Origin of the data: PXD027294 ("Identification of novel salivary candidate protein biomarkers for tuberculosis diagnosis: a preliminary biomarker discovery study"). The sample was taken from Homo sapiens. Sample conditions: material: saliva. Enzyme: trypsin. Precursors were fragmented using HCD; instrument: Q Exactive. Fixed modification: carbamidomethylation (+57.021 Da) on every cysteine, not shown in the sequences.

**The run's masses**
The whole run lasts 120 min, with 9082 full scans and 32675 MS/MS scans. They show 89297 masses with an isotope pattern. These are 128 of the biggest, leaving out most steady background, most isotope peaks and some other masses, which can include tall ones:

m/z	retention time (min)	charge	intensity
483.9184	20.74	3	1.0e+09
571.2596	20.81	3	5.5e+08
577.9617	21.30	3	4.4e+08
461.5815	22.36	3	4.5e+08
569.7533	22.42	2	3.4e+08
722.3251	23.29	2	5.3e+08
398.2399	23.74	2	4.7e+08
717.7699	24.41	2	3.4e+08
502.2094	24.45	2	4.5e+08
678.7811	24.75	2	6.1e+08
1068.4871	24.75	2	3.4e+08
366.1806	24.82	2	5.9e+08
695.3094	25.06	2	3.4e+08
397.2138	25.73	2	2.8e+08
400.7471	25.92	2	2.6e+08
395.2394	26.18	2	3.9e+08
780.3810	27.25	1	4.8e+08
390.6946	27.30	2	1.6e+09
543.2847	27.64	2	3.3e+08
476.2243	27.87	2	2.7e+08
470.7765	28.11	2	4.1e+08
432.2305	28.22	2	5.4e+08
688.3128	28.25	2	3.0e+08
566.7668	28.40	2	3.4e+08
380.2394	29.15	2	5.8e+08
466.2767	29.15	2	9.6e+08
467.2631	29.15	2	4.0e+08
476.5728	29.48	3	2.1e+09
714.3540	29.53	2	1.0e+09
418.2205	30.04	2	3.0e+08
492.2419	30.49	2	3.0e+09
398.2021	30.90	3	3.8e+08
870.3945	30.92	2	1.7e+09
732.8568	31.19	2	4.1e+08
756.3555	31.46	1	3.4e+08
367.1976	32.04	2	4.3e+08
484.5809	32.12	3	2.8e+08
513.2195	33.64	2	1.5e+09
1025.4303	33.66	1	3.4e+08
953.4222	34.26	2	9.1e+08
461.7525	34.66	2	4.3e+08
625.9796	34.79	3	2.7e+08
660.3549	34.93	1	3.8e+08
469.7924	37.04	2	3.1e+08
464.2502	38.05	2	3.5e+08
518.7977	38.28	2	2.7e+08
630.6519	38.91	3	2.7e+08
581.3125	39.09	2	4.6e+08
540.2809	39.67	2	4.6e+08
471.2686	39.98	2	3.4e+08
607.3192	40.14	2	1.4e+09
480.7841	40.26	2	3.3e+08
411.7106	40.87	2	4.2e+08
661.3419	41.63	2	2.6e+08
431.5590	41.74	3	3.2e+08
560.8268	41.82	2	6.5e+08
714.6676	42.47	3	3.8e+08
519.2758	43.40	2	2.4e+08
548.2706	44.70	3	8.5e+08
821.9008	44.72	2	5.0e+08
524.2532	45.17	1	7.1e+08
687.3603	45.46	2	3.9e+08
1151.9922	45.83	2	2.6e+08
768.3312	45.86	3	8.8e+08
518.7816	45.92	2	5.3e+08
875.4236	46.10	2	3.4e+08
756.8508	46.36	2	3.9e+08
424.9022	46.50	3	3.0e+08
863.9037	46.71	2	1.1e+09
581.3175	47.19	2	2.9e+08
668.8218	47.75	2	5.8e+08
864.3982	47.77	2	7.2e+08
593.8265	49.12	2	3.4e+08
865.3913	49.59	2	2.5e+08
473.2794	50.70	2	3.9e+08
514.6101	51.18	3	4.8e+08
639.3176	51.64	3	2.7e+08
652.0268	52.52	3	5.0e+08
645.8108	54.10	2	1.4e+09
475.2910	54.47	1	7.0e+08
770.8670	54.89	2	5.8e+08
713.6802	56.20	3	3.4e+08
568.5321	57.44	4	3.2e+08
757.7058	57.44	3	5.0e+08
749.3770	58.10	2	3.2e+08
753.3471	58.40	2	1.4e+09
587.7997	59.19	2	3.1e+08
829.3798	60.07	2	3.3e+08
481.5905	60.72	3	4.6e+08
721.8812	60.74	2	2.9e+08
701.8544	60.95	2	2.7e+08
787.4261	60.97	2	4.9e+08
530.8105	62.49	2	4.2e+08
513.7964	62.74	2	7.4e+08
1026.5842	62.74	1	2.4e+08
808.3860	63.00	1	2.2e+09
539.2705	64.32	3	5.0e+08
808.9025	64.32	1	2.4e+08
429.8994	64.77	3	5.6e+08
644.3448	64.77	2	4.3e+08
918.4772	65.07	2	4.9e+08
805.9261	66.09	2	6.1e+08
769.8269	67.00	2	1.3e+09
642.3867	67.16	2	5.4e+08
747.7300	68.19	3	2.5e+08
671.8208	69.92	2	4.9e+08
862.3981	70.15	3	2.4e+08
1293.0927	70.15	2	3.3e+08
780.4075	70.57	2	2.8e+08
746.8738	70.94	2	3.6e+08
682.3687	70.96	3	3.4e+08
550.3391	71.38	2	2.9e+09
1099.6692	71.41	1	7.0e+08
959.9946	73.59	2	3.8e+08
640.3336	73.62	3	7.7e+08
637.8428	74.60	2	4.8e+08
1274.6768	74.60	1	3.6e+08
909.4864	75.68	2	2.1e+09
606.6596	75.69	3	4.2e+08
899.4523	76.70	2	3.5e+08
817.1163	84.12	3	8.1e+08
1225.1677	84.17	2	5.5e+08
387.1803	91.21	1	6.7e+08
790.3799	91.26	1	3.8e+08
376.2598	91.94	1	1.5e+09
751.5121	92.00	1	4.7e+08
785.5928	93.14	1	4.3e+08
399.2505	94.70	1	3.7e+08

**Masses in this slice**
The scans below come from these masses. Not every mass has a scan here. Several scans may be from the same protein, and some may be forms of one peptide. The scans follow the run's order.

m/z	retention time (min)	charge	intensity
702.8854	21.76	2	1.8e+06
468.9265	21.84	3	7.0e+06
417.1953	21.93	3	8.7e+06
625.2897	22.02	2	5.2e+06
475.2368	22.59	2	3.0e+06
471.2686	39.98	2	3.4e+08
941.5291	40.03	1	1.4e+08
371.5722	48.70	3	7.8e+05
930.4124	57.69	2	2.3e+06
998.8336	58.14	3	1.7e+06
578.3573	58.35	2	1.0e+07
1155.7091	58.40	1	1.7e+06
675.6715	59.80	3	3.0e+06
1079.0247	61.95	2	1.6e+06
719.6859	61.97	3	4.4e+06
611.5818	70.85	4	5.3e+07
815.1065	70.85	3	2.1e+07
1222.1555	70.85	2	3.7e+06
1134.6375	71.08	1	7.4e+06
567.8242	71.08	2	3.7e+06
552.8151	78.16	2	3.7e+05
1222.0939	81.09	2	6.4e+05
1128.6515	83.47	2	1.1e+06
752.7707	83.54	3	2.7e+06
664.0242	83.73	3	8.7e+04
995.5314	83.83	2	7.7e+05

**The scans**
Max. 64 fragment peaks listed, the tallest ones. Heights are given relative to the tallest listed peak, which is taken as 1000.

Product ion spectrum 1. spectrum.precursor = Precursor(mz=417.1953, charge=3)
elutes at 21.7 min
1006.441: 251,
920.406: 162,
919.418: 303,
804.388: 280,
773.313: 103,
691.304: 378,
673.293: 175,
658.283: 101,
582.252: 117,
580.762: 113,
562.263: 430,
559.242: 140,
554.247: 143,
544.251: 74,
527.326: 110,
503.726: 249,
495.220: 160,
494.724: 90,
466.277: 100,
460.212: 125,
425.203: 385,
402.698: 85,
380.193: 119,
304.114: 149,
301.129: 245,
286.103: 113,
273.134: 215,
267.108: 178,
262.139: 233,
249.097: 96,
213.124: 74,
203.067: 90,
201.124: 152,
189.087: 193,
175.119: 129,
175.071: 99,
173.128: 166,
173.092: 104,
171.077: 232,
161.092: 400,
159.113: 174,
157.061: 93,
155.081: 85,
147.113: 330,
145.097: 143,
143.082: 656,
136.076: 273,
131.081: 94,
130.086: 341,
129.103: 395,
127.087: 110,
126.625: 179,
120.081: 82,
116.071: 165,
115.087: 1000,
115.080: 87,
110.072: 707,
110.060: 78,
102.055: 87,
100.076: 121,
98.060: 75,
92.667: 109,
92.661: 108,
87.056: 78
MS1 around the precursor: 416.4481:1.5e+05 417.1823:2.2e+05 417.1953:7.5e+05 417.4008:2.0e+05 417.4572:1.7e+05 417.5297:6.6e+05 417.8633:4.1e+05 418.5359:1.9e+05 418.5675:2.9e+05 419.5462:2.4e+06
Explained peaks: y1+ +K at 147.11; y2+ +D at 262.14; y3+ +Y at 425.20; y4+ +H at 562.26; y5+ +E at 691.30; y6+ +L at 804.39; y6++ at 402.70; y7+ +D at 919.42; y7++ at 460.21; y8+ +S at 1006.44; y8++ at 503.73; y9++ +T at 554.25; b2+ +AA at 143.08; b9++ at 494.72; y1-H2O+ at 129.10; y1-NH3+ at 130.09; y4-H2O+ at 544.25; y5-H2O+ at 673.29; y8-NH3++ at 495.22; y10-H2O++ at 580.76; a2+ at 115.09; int AT-CO at 145.10; int AT-H2O at 155.08; int TS-CO at 161.09; int TS-H2O at 171.08; int AT at 173.09; int SD-CO at 175.07; int TS at 189.09; int SD at 203.07; int EH-H2O at 249.10; int EH at 267.11; int HY-CO at 273.13; int TSD-H2O at 286.10; int HY at 301.13; int TSD at 304.11; int LEH at 380.19; immonium E at 102.06; immonium H at 110.07; immonium Y at 136.08
Interpretation: AATSDLEHYDK (confidence 99%)

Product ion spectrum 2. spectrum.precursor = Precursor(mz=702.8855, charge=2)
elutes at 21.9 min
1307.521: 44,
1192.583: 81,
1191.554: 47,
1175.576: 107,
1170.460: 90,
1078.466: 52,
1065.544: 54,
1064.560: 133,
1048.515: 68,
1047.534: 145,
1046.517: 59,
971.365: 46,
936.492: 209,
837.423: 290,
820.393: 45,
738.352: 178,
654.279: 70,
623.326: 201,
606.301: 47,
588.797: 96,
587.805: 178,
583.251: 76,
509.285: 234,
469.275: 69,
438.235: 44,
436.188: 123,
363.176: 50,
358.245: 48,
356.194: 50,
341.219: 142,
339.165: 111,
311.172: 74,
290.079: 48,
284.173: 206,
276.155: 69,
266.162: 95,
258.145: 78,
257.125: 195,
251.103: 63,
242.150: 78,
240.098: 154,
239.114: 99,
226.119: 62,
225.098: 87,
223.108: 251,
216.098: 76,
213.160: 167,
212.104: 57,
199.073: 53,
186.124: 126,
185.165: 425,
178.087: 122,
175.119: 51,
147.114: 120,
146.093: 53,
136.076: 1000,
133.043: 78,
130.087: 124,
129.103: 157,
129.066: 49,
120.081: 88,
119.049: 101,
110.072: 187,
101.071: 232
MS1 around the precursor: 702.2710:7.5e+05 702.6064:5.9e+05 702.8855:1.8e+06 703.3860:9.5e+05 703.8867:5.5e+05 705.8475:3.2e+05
Explained peaks: y1+ +K at 147.11; y2+ +H at 284.17; y4+ +PQ at 509.29; y5+ +N at 623.33; y6+ +D at 738.35; y7+ +V at 837.42; y8+ +V at 936.49; y9+ +Q at 1064.56; b2+ +VI at 213.16; b3+ +Q at 341.22; b4+ +Q at 469.28; y1-H2O+ at 129.10; y1-NH3+ at 130.09; y2-H2O+ at 266.16; y5-NH3+ at 606.30; y7-NH3+ at 820.39; y9-NH3+ at 1047.53; y10-NH3+ at 1175.58; y10-H2O++ at 587.81; a2+ at 185.17; int NP at 212.10; int PQ at 226.12; int IQ at 242.15; int QQ at 257.13; int QQV at 356.19; int PQH at 363.18; immonium Q at 101.07; immonium H at 110.07
Interpretation: VIQQVVDNPQHK (confidence 99%)

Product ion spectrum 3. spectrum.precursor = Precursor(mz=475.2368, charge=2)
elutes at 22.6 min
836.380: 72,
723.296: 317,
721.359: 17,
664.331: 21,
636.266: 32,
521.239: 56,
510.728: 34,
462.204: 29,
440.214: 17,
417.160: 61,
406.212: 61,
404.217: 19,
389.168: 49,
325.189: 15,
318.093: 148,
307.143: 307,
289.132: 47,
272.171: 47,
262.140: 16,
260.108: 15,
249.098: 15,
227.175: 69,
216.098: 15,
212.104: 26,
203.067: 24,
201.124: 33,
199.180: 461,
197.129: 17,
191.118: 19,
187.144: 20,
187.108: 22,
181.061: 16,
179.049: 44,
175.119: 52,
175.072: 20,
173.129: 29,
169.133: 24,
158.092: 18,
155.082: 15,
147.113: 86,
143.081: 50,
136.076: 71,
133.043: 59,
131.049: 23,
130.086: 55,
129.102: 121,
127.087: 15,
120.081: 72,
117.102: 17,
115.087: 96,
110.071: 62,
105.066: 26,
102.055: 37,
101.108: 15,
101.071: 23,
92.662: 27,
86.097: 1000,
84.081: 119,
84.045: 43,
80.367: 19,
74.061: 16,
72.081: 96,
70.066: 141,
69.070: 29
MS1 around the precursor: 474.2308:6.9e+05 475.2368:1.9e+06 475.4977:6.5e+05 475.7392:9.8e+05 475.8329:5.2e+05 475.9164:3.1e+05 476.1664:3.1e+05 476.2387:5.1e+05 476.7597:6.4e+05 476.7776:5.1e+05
Explained peaks: y1+ +K at 147.11; y2+ +C at 307.14; y3+ +V at 406.21; y4+ +D at 521.24; y5+ +D at 636.27; y6+ +S at 723.30; y7+ +I at 836.38; b2+ +II at 227.18; y1-H2O+ at 129.10; y1-NH3+ at 130.09; y2-H2O+ at 289.13; a2+ at 199.18; int IS-CO at 173.13; int SD-CO at 175.07; int IS at 201.12; int SD at 203.07; int VC at 260.11; int SDD at 318.09; int SDDV at 417.16; immonium V at 72.08; immonium K-NH3 at 84.08; immonium L/I at 86.10; immonium K at 101.11; immonium C(cam) at 133.04
Interpretation: IISDDVCK (confidence 99%)

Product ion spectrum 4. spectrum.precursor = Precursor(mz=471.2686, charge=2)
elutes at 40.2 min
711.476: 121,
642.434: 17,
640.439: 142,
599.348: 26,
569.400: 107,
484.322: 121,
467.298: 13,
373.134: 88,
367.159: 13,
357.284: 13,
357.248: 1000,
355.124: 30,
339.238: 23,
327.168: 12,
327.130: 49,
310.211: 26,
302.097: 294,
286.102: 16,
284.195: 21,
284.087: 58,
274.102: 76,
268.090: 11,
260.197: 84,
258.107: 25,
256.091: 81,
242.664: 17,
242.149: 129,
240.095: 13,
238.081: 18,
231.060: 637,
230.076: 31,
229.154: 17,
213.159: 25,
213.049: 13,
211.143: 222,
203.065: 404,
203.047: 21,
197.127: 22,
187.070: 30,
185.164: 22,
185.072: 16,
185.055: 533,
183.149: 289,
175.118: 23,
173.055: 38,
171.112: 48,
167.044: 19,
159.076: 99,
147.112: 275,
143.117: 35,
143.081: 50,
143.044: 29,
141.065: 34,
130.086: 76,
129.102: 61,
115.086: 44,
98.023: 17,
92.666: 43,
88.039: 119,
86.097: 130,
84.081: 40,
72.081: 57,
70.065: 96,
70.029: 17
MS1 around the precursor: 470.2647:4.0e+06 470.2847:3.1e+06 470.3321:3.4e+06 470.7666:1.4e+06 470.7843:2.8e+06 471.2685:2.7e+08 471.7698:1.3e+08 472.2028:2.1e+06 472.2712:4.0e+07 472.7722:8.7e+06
Explained peaks: y1+ +K at 147.11; y2+ +I at 260.20; y3+ +P at 357.25; y5+ +VI at 569.40; y6+ +A at 640.44; y7+ +A at 711.48; b2+ +DD at 231.06; b3+ +A at 302.10; b4+ +A at 373.13; y1-H2O+ at 129.10; y1-NH3+ at 130.09; y3-H2O+ at 339.24; b2-H2O+ at 213.05; b3-H2O+ at 284.09; b4-H2O+ at 355.12; a1+ at 88.04; a2+ at 203.07; a3+ at 274.10; int AA-CO at 115.09; int AA at 143.08; int AV-CO at 143.12; int DA-CO at 159.08; int AV at 171.11; int IP-CO at 183.15; int VI-CO at 185.16; int DA at 187.07; int IP at 211.14; int VI at 213.16; int AAV at 242.15; int DAA at 258.11; int AVI at 284.20; int VIP at 310.21; immonium P at 70.07; immonium V at 72.08; immonium K-NH3 at 84.08; immonium L/I at 86.10
Interpretation: DDAAVIPIK (confidence 99%)

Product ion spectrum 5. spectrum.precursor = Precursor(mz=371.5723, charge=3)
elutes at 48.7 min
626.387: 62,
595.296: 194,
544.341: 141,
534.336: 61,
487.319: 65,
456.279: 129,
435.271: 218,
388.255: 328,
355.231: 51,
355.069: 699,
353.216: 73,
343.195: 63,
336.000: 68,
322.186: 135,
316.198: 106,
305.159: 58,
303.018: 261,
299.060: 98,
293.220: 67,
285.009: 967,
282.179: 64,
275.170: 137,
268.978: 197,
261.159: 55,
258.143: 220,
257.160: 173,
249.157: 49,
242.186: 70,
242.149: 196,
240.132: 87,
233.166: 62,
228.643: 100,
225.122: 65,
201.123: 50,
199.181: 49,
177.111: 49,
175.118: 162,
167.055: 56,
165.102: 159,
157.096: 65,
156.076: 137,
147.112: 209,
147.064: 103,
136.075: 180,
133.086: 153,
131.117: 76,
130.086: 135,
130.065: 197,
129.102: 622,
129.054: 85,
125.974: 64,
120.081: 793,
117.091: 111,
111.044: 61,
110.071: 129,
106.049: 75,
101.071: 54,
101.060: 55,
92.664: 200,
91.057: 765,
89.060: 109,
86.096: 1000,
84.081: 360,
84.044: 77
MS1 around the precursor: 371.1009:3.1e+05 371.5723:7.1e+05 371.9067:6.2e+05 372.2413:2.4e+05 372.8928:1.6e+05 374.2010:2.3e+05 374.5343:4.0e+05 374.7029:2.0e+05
Explained peaks: y1+ +K at 147.11; y2+ +Q at 275.17; y3+ +L at 388.26; y4+ +V at 487.32; y5+ +G at 544.34; b2+ +LK at 242.19; b4+ +VD at 456.28; b4++ at 228.64; b6+ +LG at 626.39; y1-H2O+ at 129.10; y1-NH3+ at 130.09; y2-H2O+ at 257.16; y2-NH3+ at 258.14; int KVD at 343.20; immonium Q-NH3 at 84.04; immonium K-NH3 at 84.08; immonium L/I at 86.10; immonium Q at 101.07
Interpretation: LKVDLGVLQK (confidence 99%)

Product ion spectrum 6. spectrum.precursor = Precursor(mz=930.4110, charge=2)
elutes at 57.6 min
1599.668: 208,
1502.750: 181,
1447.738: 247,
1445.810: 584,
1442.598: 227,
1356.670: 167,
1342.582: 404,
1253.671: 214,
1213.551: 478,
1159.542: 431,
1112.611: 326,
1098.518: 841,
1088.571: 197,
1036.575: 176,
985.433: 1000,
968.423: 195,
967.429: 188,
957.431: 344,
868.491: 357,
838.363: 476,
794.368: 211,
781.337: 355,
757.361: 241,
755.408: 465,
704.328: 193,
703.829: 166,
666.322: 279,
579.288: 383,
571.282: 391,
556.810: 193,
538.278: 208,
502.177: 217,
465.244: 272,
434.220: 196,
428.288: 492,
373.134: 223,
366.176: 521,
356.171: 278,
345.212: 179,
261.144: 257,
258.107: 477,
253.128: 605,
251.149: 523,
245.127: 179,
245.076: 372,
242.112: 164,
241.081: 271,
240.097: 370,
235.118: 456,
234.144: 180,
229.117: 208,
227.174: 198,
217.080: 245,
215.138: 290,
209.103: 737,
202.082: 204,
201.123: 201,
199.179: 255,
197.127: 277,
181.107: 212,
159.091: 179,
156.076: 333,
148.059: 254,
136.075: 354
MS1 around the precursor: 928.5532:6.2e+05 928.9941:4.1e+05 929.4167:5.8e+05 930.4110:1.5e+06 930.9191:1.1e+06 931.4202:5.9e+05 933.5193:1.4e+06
Explained peaks: y1+ +E at 148.06; y2+ +L at 261.14; b2+ +LH at 251.15; b3+ +D at 366.18; b4+ +V at 465.24; b5+ +N at 579.29; b6+ +S at 666.32; b7+ +D at 781.34; b8+ +G at 838.36; b9+ +F at 985.43; b10+ +L at 1098.52; b11+ +D at 1213.55; b12+ +E at 1342.58; b14+ +QE at 1599.67; b9-H2O+ at 967.43; b9-NH3+ at 968.42; int DEQ at 373.13; int DEQE at 502.18
Interpretation: LHDVNSDGFLDEQELE (confidence 90%)

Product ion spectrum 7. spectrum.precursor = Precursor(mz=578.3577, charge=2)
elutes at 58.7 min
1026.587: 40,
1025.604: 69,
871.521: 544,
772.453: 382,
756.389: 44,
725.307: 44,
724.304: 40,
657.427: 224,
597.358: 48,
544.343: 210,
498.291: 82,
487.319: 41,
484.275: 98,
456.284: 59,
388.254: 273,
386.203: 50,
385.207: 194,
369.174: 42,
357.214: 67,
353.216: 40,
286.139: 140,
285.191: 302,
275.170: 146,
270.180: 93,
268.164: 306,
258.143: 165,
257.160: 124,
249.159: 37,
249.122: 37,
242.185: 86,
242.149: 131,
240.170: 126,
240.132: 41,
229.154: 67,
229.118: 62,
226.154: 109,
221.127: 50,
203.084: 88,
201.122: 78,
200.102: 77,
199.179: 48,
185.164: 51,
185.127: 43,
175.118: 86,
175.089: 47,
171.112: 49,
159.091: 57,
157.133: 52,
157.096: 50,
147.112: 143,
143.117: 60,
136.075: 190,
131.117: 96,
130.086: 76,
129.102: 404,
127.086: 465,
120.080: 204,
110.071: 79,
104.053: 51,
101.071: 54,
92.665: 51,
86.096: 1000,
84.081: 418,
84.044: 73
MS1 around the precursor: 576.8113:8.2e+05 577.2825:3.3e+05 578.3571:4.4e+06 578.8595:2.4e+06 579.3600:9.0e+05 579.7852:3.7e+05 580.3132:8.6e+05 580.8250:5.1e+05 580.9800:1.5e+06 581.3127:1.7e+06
Compared with scan 5, the neutral mass is about 43.01 Da heavier. The peaks in common include that scan's y1+, y2+, y3+, y4+ and y5+. Shifted by that mass: that scan's b2+ to 285.19.
Explained peaks: y1+ +K at 147.11; y2+ +Q at 275.17; y3+ +L at 388.25; y4+ +V at 487.32; y5+ +G at 544.34; y6+ +L at 657.43; y7+ +D at 772.45; y8+ +V at 871.52; b2+ +LK(carb) at 285.19; y1-H2O+ at 129.10; y1-NH3+ at 130.09; y2-H2O+ at 257.16; y2-NH3+ at 258.14; b2-NH3+ at 268.16; int LG-CO at 143.12; int GV at 157.10; int LG at 171.11; int DL-CO at 201.12; int DL at 229.12; int LQ at 242.15; int LGV at 270.18; int DLG at 286.14; int VDLG at 385.21; int K(carb)VD at 386.20; immonium Q-NH3 at 84.04; immonium K-NH3 at 84.08; immonium L/I at 86.10; immonium Q at 101.07
Interpretation: LK(carb)VDLGVLQK (confidence 85%)

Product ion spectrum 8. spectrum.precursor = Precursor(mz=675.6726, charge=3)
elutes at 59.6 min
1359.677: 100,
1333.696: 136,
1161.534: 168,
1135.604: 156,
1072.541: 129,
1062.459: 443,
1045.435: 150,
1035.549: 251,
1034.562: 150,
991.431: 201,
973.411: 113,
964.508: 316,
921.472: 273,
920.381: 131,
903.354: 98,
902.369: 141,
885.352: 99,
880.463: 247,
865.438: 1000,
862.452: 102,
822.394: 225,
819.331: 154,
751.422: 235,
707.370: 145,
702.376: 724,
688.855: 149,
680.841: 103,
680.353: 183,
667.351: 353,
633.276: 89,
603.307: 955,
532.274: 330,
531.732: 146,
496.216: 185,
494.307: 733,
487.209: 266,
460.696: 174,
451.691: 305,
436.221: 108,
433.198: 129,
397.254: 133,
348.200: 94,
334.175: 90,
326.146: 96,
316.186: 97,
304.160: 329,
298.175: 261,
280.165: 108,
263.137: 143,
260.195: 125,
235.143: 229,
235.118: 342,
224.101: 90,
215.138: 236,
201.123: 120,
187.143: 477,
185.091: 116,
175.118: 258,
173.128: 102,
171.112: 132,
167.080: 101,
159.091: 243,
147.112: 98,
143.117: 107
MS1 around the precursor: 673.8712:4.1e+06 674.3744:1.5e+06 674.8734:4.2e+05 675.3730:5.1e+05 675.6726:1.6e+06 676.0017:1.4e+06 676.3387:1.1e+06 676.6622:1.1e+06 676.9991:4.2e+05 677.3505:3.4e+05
Explained peaks: y1+ +K at 147.11; y2+ +I at 260.20; y3+ +H at 397.25; y4+ +P at 494.31; y6+ +AW at 751.42; y7+ +E at 880.46; y12+ at 1333.70; y12++ at 667.35; y7-H2O+ at 862.45; immonium W at 159.09
Interpretation: (carb)-YGPSLMPGGNKEAWPHIK (confidence 25%)

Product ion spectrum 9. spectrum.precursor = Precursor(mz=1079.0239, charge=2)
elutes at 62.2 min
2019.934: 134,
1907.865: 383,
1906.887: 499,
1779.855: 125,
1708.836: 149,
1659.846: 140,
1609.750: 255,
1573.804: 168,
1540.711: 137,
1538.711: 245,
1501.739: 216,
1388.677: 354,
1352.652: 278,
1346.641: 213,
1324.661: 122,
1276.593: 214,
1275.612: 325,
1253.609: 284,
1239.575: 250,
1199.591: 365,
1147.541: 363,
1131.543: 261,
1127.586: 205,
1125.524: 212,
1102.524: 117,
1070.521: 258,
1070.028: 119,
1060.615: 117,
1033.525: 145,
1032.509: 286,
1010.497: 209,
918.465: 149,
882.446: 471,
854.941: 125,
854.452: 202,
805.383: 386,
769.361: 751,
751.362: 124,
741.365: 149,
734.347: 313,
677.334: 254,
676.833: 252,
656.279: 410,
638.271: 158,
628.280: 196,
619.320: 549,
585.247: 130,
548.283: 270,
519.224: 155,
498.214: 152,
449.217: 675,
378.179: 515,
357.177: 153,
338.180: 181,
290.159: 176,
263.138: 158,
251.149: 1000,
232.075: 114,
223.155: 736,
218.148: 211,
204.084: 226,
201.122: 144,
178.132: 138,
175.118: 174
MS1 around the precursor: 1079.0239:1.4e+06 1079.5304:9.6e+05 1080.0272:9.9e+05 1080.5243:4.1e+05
Explained peaks: y2+ +AK at 218.15; y3+ +C at 378.18; y4+ +A at 449.22; y5+ +V at 548.28; y6+ +A at 619.32; y7+ +D at 734.35; y8+ +A at 805.38; y9+ +I at 918.47; y10+ +N at 1032.51; y11+ +D at 1147.54; y12+ +Q at 1275.61; y13+ +L at 1388.68; y14+ +L at 1501.74; y16+ +SA at 1659.85; y18+ +SC at 1906.89; b2+ +HL at 251.15; b3+ +S at 338.18; b4+ +C at 498.21; b5+ +S at 585.25; b6+ +A at 656.28; b7+ +L at 769.36; b8+ +L at 882.45; b9+ +Q at 1010.50; b10+ +D at 1125.52; b11+ +N at 1239.58; b12+ +I at 1352.65; b12++ at 676.83; b14+ +AD at 1538.71; b15+ +A at 1609.75; b16+ +V at 1708.84; b17+ +A at 1779.86; y2-NH3+ at 201.12; b6-H2O+ at 638.27; b7-H2O+ at 751.36; a2+ at 223.16; a6+ at 628.28; a7+ at 741.37; a8+ at 854.45; a12+ at 1324.66; prec-H2O++ at 1070.03; prec-NH3++ at 1070.52; int AC at 232.08; int LQD at 357.18; b12++ 13C at 677.33
Interpretation: HLSCSALLQDNIADAVACAK (confidence 99%)

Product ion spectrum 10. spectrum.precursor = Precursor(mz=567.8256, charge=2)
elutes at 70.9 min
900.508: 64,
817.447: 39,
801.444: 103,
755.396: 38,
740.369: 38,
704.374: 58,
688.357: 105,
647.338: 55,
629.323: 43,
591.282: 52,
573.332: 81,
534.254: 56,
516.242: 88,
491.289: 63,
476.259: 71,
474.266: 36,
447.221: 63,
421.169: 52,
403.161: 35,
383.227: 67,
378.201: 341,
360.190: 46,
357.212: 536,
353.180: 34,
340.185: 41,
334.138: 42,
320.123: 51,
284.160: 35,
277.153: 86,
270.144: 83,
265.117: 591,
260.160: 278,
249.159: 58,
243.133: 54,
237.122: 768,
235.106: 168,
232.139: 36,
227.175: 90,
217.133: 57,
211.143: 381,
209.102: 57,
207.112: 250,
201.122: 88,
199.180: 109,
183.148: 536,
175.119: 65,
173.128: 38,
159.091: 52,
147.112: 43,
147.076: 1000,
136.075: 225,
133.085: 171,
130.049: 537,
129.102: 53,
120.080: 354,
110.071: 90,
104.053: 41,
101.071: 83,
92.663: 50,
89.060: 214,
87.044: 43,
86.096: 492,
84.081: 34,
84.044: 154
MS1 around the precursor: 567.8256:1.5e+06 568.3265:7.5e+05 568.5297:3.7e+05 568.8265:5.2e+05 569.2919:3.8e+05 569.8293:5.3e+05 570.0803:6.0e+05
Explained peaks: y1+ +Q at 147.08; y2+ +L at 260.16; y3+ +P at 357.21; b2+ +TY at 265.12; b3+ +L at 378.20; b4+ +I at 491.29; y1-NH3+ at 130.05; y2-NH3+ at 243.13; y3-NH3+ at 340.19; b3-H2O+ at 360.19; b6-H2O+ at 647.34; a2+ at 237.12; int IS-CO at 173.13; int IP-CO at 183.15; int LI-CO at 199.18; int IS at 201.12; int IP at 211.14; int LI at 227.18; int YL-CO at 249.16; int YL at 277.15; immonium Q-NH3 at 84.04; immonium L/I at 86.10; immonium Q at 101.07; immonium Y at 136.08
Interpretation: TYLISSIPLQ (confidence 99%)

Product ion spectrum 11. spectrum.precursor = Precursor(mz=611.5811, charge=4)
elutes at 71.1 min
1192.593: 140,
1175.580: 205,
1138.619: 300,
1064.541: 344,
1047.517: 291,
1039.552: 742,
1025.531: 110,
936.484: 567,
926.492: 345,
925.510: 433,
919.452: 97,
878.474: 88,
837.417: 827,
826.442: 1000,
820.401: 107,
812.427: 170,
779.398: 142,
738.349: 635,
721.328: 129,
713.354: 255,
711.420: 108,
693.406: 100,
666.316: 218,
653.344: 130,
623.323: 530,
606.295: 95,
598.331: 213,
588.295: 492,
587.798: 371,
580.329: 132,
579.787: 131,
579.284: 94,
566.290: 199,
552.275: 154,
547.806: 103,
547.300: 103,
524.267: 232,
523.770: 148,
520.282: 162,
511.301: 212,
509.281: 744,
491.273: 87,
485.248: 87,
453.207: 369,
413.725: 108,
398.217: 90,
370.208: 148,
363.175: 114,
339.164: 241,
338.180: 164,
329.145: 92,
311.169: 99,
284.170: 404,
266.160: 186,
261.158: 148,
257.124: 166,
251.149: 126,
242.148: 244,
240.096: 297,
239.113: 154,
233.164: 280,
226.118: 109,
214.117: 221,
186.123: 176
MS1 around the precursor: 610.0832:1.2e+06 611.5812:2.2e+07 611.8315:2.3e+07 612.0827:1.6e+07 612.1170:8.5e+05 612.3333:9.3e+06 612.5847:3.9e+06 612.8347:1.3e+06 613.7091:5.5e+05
Against scan 2, this peptide measures about 1038.54 Da heavier. Shared peaks include scan 2's y2+, y4+, y5+, y6+, y7+, y8+ and y9+.
Explained peaks: y2+ +HK at 284.17; y4+ +PQ at 509.28; y5+ +N at 623.32; y6+ +D at 738.35; y7+ +V at 837.42; y8+ +V at 936.48; y9+ +Q at 1064.54; y10+ +Q at 1192.59; y11++ +I at 653.34; b2+ +IF at 261.16; b4+ +IH at 511.30; b5+ +S at 598.33; b6+ +L at 711.42; b7+ +D at 826.44; b7++ at 413.73; b8+ +V at 925.51; b9+ +N at 1039.55; b9++ at 520.28; b10+ +V at 1138.62; y2-H2O+ at 266.16; y4-H2O+ at 491.27; y5-NH3+ at 606.30; y6-NH3+ at 721.33; y8-NH3+ at 919.45; y9-NH3+ at 1047.52; y9-H2O++ at 523.77; y9-NH3++ at 524.27; y10-NH3+ at 1175.58; y10-H2O++ at 587.80; y10-NH3++ at 588.30; b6-H2O+ at 693.41; a2+ at 233.16; int VN-CO at 186.12; int VN at 214.12; int PQ at 226.12; int IQ at 242.15; int IH at 251.15; int QQ at 257.12; int DVN at 329.15; int IHS at 338.18; int PQH at 363.18; int IQQ at 370.21; int FIH at 398.22; int HSLD at 453.21; int FIHS at 485.25
Interpretation: IFIHSLDVNVIQQVVDNPQHK (confidence 99%)

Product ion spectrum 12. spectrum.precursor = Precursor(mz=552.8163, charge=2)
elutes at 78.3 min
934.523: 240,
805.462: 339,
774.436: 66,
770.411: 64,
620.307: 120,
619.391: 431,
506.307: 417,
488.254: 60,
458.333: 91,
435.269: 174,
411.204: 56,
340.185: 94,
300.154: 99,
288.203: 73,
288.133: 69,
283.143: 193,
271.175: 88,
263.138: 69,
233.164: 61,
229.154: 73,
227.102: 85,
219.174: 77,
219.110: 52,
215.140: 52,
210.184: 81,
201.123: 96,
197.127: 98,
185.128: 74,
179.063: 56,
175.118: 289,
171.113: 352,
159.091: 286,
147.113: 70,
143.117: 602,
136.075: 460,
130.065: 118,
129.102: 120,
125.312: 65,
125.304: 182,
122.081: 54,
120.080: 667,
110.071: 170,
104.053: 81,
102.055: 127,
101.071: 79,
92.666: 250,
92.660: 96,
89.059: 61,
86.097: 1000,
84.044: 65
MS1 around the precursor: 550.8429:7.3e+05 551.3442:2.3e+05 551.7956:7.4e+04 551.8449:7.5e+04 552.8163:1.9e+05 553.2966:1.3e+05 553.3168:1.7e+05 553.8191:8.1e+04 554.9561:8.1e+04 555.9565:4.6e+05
Explained peaks: y1+ +R at 175.12; y2+ +L at 288.20; y3+ +F at 435.27; b2+ +TL at 215.14; b4+ +YK at 506.31; y2-NH3+ at 271.18; b2-H2O+ at 197.13; immonium L/I at 86.10; immonium F at 120.08; immonium Y at 136.08
Interpretation: TLYKYFLR via the M+1 peak (confidence 95%)

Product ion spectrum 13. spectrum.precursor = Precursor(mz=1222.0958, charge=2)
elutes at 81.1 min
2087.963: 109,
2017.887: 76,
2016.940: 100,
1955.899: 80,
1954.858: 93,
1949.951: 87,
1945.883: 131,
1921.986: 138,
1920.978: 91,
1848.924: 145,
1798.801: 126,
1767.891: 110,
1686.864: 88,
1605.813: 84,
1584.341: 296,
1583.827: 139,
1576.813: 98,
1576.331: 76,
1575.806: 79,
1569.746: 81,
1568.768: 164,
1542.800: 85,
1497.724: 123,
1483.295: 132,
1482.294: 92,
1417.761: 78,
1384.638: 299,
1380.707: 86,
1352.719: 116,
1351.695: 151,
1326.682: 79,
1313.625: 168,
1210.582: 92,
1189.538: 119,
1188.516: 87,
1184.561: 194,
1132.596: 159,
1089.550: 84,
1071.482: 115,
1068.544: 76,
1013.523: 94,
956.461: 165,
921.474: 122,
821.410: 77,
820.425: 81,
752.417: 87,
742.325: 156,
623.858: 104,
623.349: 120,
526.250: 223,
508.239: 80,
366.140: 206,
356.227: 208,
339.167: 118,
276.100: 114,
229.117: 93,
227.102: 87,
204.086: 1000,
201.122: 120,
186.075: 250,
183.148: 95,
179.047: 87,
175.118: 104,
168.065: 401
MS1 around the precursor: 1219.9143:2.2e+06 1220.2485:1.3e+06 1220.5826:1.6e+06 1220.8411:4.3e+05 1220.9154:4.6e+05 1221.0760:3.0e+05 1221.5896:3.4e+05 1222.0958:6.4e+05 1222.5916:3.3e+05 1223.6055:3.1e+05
Explained peaks: y4+ at 526.25; y6+ +SE at 742.33; y8+ +TL at 956.46; y9+ +D at 1071.48; y10+ +L at 1184.56; y11+ +E at 1313.63; y12+ +A at 1384.64; y13+ +I at 1497.72; y14+ +A at 1568.77; y16+ +DD at 1798.80; y17+ +F at 1945.88; y18+ +A at 2016.94; y19+ +A at 2087.96; b3+ +LAK(carb) at 356.23; y4-H2O+ at 508.24
Interpretation: LAK(carb)AAFDDAIAELDTLSEESYK (confidence 90%)

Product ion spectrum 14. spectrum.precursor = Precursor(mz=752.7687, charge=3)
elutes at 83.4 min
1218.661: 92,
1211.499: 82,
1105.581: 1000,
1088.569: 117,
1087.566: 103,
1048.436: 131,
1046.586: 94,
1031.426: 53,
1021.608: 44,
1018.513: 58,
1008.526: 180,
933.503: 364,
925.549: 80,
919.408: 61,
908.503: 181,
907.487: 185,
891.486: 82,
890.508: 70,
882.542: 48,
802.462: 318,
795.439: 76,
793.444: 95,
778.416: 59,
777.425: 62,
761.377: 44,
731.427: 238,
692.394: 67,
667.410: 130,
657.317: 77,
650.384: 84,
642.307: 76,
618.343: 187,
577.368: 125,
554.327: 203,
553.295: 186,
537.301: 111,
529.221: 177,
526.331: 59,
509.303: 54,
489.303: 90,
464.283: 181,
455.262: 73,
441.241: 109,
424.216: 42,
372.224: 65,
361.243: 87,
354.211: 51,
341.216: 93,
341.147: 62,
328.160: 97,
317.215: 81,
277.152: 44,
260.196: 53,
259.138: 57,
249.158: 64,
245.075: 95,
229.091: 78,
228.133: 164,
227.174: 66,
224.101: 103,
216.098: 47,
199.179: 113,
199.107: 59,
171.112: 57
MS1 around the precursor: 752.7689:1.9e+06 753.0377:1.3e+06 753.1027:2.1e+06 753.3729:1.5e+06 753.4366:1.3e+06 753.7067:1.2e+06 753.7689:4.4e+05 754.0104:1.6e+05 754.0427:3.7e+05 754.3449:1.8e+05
Explained peaks: y2+ +LK at 260.20; y3+ +G at 317.22; y4+ +F at 464.28; y5+ +I at 577.37; y6+ +D at 692.39; y7+ +T at 793.44; y8+ +N at 907.49; y9+ +T at 1008.53; y10+ +P at 1105.58; y10++ at 553.30; y11+ +L at 1218.66; y14++ +SK(carb)L at 795.44; b2+ +LL at 227.17; b3+ +N at 341.22; b4+ +N at 455.26; b5+ +V at 554.33; b6+ +I at 667.41; b8+ +SK(carb) at 925.55; y10-H2O+ at 1087.57; b5-NH3+ at 537.30; b6-NH3+ at 650.38; b9-NH3+ at 1021.61; b19-H2O++ at 1046.59; a2+ at 199.18; a5+ at 526.33; int GL at 171.11; int PT at 199.11; int TN at 216.10; int LN at 228.13; int NN at 229.09; int SK(carb) at 259.14; int NNV at 328.16; int ISK(carb)-H2O at 354.21; int ISK(carb) at 372.22; int LNNV at 441.24; int PTNTD at 529.22; int PTNTDI at 642.31; y10-H2O+ 13C at 1088.57
Interpretation: LLNNVISK(carb)LLPTNTDIFGLK (confidence 90%)

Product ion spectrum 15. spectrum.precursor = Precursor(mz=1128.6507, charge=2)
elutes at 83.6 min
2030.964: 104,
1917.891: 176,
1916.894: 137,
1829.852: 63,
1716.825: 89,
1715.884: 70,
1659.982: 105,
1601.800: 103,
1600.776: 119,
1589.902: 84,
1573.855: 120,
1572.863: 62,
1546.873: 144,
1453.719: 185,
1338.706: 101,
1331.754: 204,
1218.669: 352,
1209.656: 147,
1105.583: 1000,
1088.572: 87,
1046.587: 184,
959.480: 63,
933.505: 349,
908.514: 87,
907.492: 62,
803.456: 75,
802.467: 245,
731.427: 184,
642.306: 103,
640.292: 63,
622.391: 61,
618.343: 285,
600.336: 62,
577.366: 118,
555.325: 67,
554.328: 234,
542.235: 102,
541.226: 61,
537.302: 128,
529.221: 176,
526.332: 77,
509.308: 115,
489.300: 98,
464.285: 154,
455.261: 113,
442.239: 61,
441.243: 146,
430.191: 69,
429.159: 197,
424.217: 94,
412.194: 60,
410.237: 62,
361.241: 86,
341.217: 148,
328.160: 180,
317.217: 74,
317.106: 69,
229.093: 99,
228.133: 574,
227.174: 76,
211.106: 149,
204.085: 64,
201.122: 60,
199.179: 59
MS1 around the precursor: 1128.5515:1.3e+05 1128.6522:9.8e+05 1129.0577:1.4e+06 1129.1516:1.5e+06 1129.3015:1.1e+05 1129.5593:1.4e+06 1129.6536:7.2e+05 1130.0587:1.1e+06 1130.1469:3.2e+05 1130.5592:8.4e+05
Same neutral mass as scan 14, in a different charge state and at about the same time. The peaks in common include that scan's b4+, b5+, y3+, y4+, y5+, y8+, y10+ and y11+.
Explained peaks: y3+ +GLK at 317.22; y4+ +F at 464.29; y5+ +I at 577.37; y8+ +NTD at 907.49; y10+ +PT at 1105.58; y11+ +L at 1218.67; y12+ +L at 1331.75; y14+ +SK(carb) at 1589.90; b2+ +LL at 227.17; b3+ +N at 341.22; b4+ +N at 455.26; b5+ +V at 554.33; y10-NH3+ at 1088.57; y14-NH3+ at 1572.86; b5-NH3+ at 537.30; b8-NH3+ at 908.51; b14-H2O+ at 1546.87; b19-H2O++ at 1046.59; a2+ at 199.18; a5+ at 526.33; int NNV at 328.16; int LNNV at 441.24; int PTNTD at 529.22; int PTNTDI at 642.31
Interpretation: LLNNVISK(carb)LLPTNTDIFGLK (confidence 90%)

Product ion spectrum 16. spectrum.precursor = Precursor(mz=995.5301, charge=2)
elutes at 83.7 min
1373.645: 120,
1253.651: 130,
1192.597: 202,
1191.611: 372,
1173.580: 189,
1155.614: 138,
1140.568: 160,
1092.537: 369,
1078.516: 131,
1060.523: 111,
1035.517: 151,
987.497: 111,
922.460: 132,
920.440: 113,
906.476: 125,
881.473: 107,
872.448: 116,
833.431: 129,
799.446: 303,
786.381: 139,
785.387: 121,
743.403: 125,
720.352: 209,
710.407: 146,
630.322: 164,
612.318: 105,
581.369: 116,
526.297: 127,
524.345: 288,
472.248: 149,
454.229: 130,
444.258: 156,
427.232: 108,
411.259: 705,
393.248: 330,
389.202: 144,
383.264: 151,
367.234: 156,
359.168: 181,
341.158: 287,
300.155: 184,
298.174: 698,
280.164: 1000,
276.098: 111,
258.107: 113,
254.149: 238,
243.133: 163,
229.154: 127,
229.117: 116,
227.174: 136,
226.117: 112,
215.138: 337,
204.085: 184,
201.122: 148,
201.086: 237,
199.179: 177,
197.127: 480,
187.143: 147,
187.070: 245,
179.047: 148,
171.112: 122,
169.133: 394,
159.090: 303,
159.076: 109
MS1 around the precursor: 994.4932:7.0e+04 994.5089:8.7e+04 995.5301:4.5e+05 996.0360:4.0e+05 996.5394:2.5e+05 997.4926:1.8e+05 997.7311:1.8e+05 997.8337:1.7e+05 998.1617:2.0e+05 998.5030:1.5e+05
Explained peaks: y4+ at 389.20; y8+ at 799.45; b3+ +WTA at 359.17; b4+ +I at 472.25; b6+ +SA at 630.32; b7+ +L at 743.40; b8+ +E at 872.45; b9+ +Y at 1035.52; b10+ +G at 1092.54; b11+ +V at 1191.61; y2-H2O+ at 201.09; y3-H2O+ at 258.11; b3-H2O+ at 341.16; b6-H2O+ at 612.32; b11-H2O+ at 1173.58; a4+ at 444.26; int GVP at 254.15; int PVT-H2O at 280.16; int PVT at 298.17; int IGE at 300.16; int PVTL at 411.26; int PVTLI at 524.35; immonium W at 159.09
Interpretation: WTAISALEYGVPVTLIGEA (confidence 99%)

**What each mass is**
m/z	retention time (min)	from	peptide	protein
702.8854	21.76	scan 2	VIQQVVDNPQHK	BPIFA2
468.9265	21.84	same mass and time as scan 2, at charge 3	VIQQVVDNPQHK	BPIFA2
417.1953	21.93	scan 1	AATSDLEHYDK	NUCB2
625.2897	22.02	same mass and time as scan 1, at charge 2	AATSDLEHYDK	NUCB2
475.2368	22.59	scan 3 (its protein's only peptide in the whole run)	IISDDVCK	TMPRSS11A (rests on one peptide)
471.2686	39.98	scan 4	DDAAVIPIK	PIP
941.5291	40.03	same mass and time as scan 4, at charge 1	DDAAVIPIK	PIP
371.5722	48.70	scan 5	LKVDLGVLQK	BPIFA2
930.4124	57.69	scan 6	LHDVNSDGFLDEQELE	NUCB2
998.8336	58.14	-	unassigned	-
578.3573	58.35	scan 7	LK(carb)VDLGVLQK	BPIFA2
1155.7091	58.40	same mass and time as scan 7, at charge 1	LK(carb)VDLGVLQK	BPIFA2
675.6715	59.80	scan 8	(carb)-YGPSLMPGGNKEAWPHIK (only a guess)	PGD, if the peptide is right
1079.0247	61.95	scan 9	HLSCSALLQDNIADAVACAK	LYZ
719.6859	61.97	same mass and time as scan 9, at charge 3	HLSCSALLQDNIADAVACAK	LYZ
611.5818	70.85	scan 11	IFIHSLDVNVIQQVVDNPQHK	BPIFA2
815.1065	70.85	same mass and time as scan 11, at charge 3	IFIHSLDVNVIQQVVDNPQHK	BPIFA2
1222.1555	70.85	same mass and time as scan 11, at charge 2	IFIHSLDVNVIQQVVDNPQHK	BPIFA2
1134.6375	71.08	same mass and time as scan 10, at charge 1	TYLISSIPLQ	PIP
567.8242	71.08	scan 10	TYLISSIPLQ	PIP
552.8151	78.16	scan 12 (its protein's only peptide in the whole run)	TLYKYFLR via the M+1 peak	GRM1 (rests on one peptide)
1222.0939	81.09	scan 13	LAK(carb)AAFDDAIAELDTLSEESYK	YWHAE
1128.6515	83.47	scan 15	LLNNVISK(carb)LLPTNTDIFGLK	BPIFA2
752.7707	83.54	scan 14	LLNNVISK(carb)LLPTNTDIFGLK	BPIFA2
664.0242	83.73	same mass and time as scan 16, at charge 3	WTAISALEYGVPVTLIGEA	PGD
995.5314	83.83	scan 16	WTAISALEYGVPVTLIGEA	PGD

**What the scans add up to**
- Scans 1 and 6: 2 peptides of Nucleobindin-2 (NUCB2, P80303). These scans cover residues 161-171 and 252-267 of its 420 residues.
- Scans 2, 5, 7, 11, 14 and 15: 4 peptides of BPI fold-containing family A member 2 (BPIFA2, Q96DR5). These scans cover residues 58-67, 84-103 and 222-242 of its 249 residues.
- Scans 4 and 10: 2 peptides of Prolactin-inducible protein (PIP, P12273). These scans cover residues 70-79 and 125-133 of its 146 residues.